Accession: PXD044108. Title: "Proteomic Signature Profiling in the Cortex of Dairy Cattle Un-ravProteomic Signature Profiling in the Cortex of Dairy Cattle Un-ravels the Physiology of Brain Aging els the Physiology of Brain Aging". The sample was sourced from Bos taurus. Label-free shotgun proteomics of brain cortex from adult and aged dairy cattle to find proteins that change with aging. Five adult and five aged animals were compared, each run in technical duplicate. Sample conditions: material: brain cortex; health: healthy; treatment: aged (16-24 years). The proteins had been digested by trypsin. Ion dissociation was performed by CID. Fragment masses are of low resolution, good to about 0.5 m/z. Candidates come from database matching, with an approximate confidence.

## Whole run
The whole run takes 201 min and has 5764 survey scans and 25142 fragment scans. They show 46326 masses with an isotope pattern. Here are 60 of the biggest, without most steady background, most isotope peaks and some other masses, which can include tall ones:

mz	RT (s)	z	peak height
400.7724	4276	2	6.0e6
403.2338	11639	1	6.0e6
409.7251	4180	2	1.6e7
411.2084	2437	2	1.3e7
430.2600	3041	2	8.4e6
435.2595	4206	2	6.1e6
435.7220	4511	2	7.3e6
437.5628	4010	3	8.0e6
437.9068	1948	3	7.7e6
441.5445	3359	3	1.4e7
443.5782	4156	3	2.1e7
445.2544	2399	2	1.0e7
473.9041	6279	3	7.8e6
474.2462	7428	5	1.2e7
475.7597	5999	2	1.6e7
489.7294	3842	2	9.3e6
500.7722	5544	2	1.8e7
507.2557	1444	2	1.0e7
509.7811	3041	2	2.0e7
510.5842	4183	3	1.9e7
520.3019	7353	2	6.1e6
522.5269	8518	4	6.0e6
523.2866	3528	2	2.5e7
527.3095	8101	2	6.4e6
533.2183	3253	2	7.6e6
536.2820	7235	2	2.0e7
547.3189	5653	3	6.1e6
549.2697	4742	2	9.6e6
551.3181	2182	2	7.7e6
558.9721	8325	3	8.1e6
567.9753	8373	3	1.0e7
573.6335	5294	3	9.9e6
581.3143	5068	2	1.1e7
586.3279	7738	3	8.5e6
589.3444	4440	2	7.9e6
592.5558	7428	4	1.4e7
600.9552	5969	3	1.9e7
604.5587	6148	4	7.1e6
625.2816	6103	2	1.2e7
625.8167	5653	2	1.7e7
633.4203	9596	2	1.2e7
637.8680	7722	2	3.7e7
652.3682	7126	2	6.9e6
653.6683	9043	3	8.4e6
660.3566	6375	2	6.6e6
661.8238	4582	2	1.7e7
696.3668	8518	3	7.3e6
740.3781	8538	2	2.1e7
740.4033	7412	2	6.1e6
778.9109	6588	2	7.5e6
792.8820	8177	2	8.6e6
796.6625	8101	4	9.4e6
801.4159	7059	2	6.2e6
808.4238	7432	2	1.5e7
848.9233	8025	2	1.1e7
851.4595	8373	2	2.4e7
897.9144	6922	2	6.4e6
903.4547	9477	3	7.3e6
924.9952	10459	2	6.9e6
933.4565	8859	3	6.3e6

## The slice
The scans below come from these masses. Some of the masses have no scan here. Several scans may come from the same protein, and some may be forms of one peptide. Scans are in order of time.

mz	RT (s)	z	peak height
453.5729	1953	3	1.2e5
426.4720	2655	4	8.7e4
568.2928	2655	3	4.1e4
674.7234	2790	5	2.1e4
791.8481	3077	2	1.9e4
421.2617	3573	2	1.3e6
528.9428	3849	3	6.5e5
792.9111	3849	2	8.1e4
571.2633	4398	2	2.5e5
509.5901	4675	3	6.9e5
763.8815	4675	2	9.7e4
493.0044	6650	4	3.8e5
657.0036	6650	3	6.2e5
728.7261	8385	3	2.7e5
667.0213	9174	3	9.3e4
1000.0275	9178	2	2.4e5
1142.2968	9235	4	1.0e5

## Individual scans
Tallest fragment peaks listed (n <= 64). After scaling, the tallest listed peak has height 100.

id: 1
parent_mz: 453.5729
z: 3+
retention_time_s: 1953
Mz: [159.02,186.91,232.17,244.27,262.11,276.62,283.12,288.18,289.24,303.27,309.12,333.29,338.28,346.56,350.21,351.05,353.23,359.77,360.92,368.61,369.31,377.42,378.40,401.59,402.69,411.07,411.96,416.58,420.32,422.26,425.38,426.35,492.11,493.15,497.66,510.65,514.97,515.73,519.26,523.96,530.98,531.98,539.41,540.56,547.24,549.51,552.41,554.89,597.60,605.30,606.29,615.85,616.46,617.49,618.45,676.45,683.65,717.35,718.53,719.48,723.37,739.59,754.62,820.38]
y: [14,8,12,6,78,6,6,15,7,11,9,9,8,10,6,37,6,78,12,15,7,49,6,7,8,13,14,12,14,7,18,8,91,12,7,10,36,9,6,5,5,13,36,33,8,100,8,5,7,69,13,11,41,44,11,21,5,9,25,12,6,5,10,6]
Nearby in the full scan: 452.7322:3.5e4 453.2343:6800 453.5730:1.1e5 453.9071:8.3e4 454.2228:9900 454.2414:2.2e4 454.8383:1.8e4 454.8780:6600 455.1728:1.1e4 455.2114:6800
Match: KKGPGAGSALDDSR (confidence 0.99)
Fragment ions: 244.27 (y2-H2O), 262.11 (y2), 303.27 (y5²⁺), 333.29 (b8-H2O²⁺), 377.42 (y3), 378.40 (y3+i), 425.38 (b10-H2O²⁺), 492.11 (y4 or b11²⁺), 539.41 (b6), 549.51 (b12²⁺), 605.30 (y5), 606.29 (y5+i), 615.85 (y13²⁺), 676.45 (y6), 754.62 (b9), 820.38 (y8)

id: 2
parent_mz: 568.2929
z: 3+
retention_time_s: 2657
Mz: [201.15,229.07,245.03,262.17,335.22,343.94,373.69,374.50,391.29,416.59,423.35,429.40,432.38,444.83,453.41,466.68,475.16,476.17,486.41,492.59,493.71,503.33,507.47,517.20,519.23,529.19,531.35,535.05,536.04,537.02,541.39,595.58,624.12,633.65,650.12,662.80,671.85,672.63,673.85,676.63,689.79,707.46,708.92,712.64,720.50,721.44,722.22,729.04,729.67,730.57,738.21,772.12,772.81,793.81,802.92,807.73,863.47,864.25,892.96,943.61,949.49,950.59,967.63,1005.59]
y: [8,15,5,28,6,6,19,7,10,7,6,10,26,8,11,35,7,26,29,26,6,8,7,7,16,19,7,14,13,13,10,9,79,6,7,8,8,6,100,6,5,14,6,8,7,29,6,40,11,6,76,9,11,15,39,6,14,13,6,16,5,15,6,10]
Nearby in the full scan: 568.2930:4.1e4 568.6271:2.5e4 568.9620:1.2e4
Match: VEEVGGKEEGGLKESR (confidence 0.99)
Fragment ions: 201.15 (a2), 229.07 (b2), 245.03 (y2-NH3), 262.17 (y2), 373.69 (y7²⁺), 391.29 (y3), 492.59 (y14³⁺), 519.23 (y4), 595.58 (y11²⁺), 624.12 (y12²⁺), 673.85 (y13²⁺), 721.44 (b14²⁺), 729.04 (y14-H2O²⁺), 738.21 (y14²⁺)

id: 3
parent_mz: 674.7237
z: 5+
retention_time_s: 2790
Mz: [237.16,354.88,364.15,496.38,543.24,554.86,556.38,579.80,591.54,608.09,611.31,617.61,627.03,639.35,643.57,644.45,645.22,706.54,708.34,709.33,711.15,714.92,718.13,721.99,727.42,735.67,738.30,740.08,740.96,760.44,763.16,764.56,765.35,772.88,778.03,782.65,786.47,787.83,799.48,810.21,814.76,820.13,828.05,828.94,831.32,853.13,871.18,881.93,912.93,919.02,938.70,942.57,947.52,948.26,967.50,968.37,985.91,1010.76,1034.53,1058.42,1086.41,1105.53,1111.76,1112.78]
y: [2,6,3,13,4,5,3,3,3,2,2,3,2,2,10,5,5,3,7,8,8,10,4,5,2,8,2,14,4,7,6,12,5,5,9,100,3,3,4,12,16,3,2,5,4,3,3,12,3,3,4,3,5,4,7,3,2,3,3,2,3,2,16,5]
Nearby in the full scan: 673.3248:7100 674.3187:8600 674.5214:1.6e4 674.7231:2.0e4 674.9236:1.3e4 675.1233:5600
Match: VPFIM[Oxidation]C[Carbamidomethyl]C[Carbamidomethyl]GGKSAEDATDDISSGNIPVLQKDK selected as M+1 (confidence 0.40); alternatively none of these (confidence 0.60)
Fragment ions: 643.57 (y12²⁺), 764.56 (b6), 778.03 (y22³⁺), 814.76 (y15²⁺), 985.91 (b18²⁺), 1111.76 (y10), 1112.78 (y10+i)

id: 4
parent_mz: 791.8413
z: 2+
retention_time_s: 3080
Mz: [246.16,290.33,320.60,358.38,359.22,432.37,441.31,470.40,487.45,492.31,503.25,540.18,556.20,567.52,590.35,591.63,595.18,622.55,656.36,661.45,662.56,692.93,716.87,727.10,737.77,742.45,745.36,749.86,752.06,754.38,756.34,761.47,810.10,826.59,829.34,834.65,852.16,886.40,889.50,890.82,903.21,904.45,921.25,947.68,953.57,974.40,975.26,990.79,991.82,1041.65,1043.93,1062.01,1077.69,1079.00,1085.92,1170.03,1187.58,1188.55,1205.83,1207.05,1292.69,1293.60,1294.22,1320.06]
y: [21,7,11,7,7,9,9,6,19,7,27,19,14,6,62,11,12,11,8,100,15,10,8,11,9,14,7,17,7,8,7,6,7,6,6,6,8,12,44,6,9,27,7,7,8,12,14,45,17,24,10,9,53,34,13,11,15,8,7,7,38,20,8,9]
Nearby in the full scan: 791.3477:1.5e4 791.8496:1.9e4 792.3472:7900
Match: C[Carbamidomethyl]ESQSTLDASAGEAR selected as M+1 (confidence 0.90)
Fragment ions: 246.16 (y2), 290.33 (b2), 432.37 (y4), 503.25 (y5), 590.35 (y6), 661.45 (y7), 662.56 (y7+i), 889.50 (y9), 904.45 (b8-NH3), 921.25 (b8), 974.40 (b9-H2O), 990.79 (y10), 991.82 (y10+i), 1077.69 (y11), 1187.58 (y12-H2O), 1188.55 (y12-H2O+i), 1205.83 (y12), 1292.69 (y13), 1293.60 (y13+i)

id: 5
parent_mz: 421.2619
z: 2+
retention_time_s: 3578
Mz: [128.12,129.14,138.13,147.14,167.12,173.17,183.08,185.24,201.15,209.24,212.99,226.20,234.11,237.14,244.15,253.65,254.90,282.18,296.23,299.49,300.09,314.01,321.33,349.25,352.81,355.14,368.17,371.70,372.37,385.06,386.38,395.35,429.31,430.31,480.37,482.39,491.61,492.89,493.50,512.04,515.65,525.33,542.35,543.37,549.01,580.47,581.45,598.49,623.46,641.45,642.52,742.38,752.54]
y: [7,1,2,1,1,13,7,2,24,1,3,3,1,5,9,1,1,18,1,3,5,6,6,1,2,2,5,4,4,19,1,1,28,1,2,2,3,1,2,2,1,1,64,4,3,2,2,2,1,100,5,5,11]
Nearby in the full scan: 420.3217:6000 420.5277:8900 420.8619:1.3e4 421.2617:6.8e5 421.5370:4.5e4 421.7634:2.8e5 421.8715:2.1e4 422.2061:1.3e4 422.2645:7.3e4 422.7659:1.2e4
Match: EAVVAKPK (confidence 0.99)
Fragment ions: 173.17 (a2), 183.08 (b2-H2O), 201.15 (b2), 226.20 (y2-H2O), 244.15 (y2), 282.18 (b3-H2O), 300.09 (b3), 321.33 (y6²⁺), 372.37 (y3), 542.35 (y5), 543.37 (y5+i), 580.47 (b6-H2O), 641.45 (y6), 642.52 (y6+i)

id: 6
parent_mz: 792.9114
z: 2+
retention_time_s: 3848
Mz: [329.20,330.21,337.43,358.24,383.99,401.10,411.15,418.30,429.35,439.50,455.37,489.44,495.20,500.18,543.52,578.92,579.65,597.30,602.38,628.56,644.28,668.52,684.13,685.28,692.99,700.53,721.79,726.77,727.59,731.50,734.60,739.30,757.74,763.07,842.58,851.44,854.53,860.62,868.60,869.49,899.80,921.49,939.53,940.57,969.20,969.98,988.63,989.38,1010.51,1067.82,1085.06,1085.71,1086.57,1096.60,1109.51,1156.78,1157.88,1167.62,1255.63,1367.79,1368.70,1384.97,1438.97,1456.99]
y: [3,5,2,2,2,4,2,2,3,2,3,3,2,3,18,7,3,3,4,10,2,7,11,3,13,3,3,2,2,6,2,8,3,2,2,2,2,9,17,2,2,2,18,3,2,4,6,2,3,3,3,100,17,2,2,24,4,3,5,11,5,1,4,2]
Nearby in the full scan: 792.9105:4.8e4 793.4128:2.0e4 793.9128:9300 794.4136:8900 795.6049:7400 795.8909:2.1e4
Match: AEEVAPKEELAAEAK (confidence 0.99)
Fragment ions: 329.20 (y3-H2O), 411.15 (b4-H2O), 418.30 (y4), 429.35 (b4), 489.44 (y5), 500.18 (b5), 543.52 (y10²⁺), 578.92 (y11²⁺), 597.30 (b6), 602.38 (y6), 628.56 (y12²⁺), 684.13 (y13-H2O²⁺), 692.99 (y13²⁺), 731.50 (y7), 757.74 (y14²⁺), 842.58 (y8-H2O), 854.53 (b8), 860.62 (y8), 988.63 (y9), 1085.71 (y10), 1086.57 (y10+i), 1156.78 (y11), 1157.88 (y11+i), 1167.62 (b11), 1367.79 (b13), 1368.70 (b13+i), 1438.97 (b14)

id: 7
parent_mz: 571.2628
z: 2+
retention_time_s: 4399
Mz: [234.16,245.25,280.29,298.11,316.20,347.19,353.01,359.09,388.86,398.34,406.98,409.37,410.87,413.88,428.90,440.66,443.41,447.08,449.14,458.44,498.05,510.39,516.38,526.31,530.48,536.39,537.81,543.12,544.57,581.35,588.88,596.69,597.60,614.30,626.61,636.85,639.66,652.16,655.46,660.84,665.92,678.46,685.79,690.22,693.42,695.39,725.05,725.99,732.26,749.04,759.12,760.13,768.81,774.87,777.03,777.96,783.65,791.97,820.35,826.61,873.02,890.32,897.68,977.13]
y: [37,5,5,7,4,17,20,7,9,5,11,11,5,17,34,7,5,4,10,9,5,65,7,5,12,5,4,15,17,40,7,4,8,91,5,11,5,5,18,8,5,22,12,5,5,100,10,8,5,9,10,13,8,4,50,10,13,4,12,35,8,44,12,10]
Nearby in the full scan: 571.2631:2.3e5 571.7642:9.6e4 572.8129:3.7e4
Match: EDAMNAYISK (confidence 0.99)
Fragment ions: 234.16 (y2), 245.25 (b2), 298.11 (b3-H2O), 316.20 (b3), 347.19 (y3), 413.88 (y7²⁺), 447.08 (b4), 510.39 (y4), 543.12 (b5-H2O), 581.35 (y5), 614.30 (b6-H2O), 695.39 (y6), 826.61 (y7), 890.32 (b8-H2O), 897.68 (y8)

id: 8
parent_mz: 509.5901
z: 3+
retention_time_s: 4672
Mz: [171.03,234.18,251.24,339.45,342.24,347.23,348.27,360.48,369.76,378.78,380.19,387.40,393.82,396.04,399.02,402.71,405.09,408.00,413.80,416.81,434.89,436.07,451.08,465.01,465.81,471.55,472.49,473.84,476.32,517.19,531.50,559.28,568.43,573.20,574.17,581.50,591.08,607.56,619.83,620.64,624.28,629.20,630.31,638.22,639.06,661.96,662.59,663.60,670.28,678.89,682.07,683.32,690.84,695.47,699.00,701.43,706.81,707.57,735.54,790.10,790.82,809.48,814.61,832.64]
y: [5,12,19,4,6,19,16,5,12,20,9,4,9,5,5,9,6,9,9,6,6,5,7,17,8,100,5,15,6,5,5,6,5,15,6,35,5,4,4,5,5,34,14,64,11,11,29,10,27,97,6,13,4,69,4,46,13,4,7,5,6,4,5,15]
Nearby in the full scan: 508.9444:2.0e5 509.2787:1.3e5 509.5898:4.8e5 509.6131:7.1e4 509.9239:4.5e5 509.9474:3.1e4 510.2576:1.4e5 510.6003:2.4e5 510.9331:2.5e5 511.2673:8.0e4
Compared with scan 7, the neutral mass is about 385.24 Da heavier. Shared peaks include that scan's y2, y3, y5, y6 and y7²⁺. Shifted by that mass: that scan's b3 to 701.43 (b7 here), b4 to 832.64 (b8 here).
Match: GLSKEDAMNAYISK (confidence 0.99)
Fragment ions: 234.18 (y2), 347.23 (y3), 408.00 (b8-H2O²⁺), 413.80 (y7²⁺), 416.81 (b8²⁺), 465.01 (b9-H2O²⁺), 473.84 (b9²⁺), 581.50 (y5), 591.08 (b11²⁺), 678.89 (y12²⁺), 683.32 (b7-H2O), 695.47 (y6), 701.43 (b7), 735.54 (y13²⁺), 832.64 (b8)

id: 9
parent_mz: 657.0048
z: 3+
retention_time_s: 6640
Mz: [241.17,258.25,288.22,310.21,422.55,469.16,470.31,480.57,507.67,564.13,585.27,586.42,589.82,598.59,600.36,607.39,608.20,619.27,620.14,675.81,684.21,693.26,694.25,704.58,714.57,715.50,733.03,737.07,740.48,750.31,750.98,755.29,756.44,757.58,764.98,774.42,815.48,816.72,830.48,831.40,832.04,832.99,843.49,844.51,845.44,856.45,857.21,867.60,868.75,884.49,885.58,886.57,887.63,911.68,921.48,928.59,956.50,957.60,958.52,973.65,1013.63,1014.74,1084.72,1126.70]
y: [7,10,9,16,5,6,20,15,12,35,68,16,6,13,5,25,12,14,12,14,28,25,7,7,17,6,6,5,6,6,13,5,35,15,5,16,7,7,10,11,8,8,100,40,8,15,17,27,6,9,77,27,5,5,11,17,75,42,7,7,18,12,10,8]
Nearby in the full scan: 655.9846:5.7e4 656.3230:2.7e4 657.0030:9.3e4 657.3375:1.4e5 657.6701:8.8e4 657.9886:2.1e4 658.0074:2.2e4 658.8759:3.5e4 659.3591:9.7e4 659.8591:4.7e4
Match: TRPDDEELKELYGLYK (confidence 0.99)
Fragment ions: 258.25 (b2), 310.21 (y2), 470.31 (b4), 507.67 (y8²⁺), 564.13 (y9²⁺), 585.27 (b5), 586.42 (b5+i), 598.59 (b10-H2O²⁺), 607.39 (b10²⁺), 693.26 (y11²⁺), 750.31 (y12²⁺), 756.44 (y6), 757.58 (y6+i), 764.98 (b13-H2O²⁺), 815.48 (a7), 830.48 (b14²⁺), 843.49 (b7), 844.51 (b7+i), 856.45 (y14²⁺), 867.60 (y7-H2O), 868.75 (y7-H2O+i), 885.58 (y7), 886.57 (y7+i), 956.50 (b8), 957.60 (b8+i), 1013.63 (y8), 1014.74 (y8+i), 1084.72 (b9), 1126.70 (y9)

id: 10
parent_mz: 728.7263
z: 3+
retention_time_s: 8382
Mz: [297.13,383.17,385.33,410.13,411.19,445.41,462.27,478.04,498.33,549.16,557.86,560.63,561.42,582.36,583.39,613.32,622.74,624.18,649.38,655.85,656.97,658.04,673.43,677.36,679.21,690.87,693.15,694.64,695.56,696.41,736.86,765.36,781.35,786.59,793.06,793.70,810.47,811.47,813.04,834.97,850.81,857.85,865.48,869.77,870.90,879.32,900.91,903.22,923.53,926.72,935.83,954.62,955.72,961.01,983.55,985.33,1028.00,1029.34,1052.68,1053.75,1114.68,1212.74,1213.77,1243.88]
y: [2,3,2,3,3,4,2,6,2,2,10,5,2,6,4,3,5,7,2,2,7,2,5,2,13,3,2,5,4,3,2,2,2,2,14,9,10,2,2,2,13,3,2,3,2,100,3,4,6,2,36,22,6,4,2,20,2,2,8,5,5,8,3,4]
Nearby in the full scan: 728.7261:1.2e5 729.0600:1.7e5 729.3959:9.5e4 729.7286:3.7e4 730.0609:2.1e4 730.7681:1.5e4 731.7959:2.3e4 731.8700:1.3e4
Match: QSVIGDIDIEC[Carbamidomethyl]PALLDLKGK (confidence 0.99)
Fragment ions: 297.13 (b3-H2O), 445.41 (y4), 557.86 (y10²⁺), 582.36 (b6-H2O), 673.43 (y6), 679.21 (y12²⁺), 786.59 (y7), 793.06 (y14²⁺), 810.47 (b8-H2O), 850.81 (y15²⁺), 879.32 (y16²⁺), 923.53 (b9-H2O), 935.83 (y17²⁺), 954.62 (y9), 955.72 (y9+i), 985.33 (y18²⁺), 1052.68 (b10-H2O), 1053.75 (b10-H2O+i), 1114.68 (y10), 1243.88 (y11)

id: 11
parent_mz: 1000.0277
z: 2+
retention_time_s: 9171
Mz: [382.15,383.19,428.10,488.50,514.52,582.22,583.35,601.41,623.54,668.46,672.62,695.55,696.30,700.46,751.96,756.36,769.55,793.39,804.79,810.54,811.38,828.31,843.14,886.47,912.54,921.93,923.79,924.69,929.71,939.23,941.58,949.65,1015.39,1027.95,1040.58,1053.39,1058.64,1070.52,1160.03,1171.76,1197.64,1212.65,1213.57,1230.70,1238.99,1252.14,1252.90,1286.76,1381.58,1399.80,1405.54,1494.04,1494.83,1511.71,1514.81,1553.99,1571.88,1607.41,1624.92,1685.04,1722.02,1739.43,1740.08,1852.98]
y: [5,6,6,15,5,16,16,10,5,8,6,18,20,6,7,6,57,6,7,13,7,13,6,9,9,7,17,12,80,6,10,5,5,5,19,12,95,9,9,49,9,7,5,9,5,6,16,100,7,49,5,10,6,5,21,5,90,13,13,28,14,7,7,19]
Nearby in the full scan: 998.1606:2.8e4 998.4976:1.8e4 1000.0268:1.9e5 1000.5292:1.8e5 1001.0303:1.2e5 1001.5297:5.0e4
Against scan 10, the neutral mass is about 185.12 Da lighter. Shifted by that mass: that scan's y6 to 488.50 (y4 here), y7 to 601.41 (y5 here), y9 to 769.55 (y7 here), y10 to 929.71 (y8 here), y11 to 1058.64 (y9 here).
Match: QSVIGDIDIEC[Carbamidomethyl]PALLDLK (confidence 0.99)
Fragment ions: 488.50 (y4), 582.22 (b6-H2O), 601.41 (y5), 672.62 (y6), 695.55 (b7-H2O), 696.30 (b7-NH3), 700.46 (y12²⁺), 769.55 (y7), 810.54 (b8-H2O), 828.31 (b8), 843.14 (y15²⁺), 912.54 (y8-NH3), 929.71 (y8), 941.58 (b9), 1040.58 (y9-H2O), 1058.64 (y9), 1070.52 (b10), 1171.76 (y10), 1212.65 (b11-H2O), 1230.70 (b11), 1286.76 (y11), 1381.58 (b13-NH3), 1399.80 (y12), 1511.71 (b14), 1514.81 (y13), 1553.99 (y14-H2O), 1571.88 (y14), 1624.92 (b15), 1685.04 (y15), 1722.02 (b16-H2O), 1740.08 (b16), 1852.98 (b17)

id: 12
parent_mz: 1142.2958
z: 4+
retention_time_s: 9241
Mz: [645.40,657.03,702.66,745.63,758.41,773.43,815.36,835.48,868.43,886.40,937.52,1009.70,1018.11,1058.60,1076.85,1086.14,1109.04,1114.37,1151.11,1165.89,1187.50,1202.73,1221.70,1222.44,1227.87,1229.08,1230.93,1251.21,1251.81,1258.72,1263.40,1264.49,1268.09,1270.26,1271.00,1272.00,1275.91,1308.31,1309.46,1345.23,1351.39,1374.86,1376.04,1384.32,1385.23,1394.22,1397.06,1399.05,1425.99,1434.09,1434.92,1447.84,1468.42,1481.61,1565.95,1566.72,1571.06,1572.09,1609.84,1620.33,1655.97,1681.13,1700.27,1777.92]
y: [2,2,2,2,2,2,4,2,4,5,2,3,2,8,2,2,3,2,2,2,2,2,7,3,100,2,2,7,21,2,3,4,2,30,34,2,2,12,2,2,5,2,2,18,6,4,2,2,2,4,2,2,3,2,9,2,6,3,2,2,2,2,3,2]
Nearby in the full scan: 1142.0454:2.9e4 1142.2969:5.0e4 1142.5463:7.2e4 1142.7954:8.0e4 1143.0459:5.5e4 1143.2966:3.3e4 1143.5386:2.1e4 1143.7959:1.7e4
Match: ILC[Carbamidomethyl]EELGAPANSAVNC[Carbamidomethyl]VPLEDFGGHHPDPNLTYAADLVETMK selected as M+1 (confidence 0.90)
Fragment ions: 645.40 (b5), 815.36 (b7), 868.43 (b8-H2O), 886.40 (b8), 1270.26 (y23-H2O²⁺ or y36³⁺), 1271.00 (y23-NH3²⁺), 1384.32 (y25²⁺), 1565.95 (y14), 1620.33 (y29²⁺)

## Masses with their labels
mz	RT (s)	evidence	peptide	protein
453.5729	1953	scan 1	KKGPGAGSALDDSR	AP2A2
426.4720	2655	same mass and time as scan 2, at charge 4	VEEVGGKEEGGLKESR	NEFM
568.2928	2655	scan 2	VEEVGGKEEGGLKESR	NEFM
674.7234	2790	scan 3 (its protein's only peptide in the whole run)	VPFIM[Oxidation]C[Carbamidomethyl]C[Carbamidomethyl]GGKSAEDATDDISSGNIPVLQKDK selected as M+1 (only a guess)	MIB1, if the peptide is right (rests on one peptide)
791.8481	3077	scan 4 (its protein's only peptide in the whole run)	C[Carbamidomethyl]ESQSTLDASAGEAR selected as M+1	NPTX1 (rests on one peptide)
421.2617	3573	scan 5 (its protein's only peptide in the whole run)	EAVVAKPK	DACT1 (rests on one peptide)
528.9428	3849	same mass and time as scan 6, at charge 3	AEEVAPKEELAAEAK	NEFM
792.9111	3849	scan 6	AEEVAPKEELAAEAK	NEFM
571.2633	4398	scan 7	EDAMNAYISK	ACBD7
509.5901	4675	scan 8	GLSKEDAMNAYISK	ACBD7
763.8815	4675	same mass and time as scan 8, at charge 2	GLSKEDAMNAYISK	ACBD7
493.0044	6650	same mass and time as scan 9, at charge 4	TRPDDEELKELYGLYK	ACBD7
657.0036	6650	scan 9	TRPDDEELKELYGLYK	ACBD7
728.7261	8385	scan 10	QSVIGDIDIEC[Carbamidomethyl]PALLDLKGK	ACBD7
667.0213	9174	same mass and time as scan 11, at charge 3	QSVIGDIDIEC[Carbamidomethyl]PALLDLK	ACBD7
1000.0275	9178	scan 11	QSVIGDIDIEC[Carbamidomethyl]PALLDLK	ACBD7
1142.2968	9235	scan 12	ILC[Carbamidomethyl]EELGAPANSAVNC[Carbamidomethyl]VPLEDFGGHHPDPNLTYAADLVETMK selected as M+1	-

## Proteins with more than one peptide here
- Scans 2 and 6: 2 peptides of Neurofilament medium polypeptide (NEFM, O77788). These scans cover residues 597-611 and 792-807 of its 926 residues.
- Scans 7, 8, 9, 10 and 11: 5 peptides of Acyl-CoA-binding domain-containing protein 7 (ACBD7, Q3SZF0). These scans cover residues 19-54 and 65-78 of its 88 residues.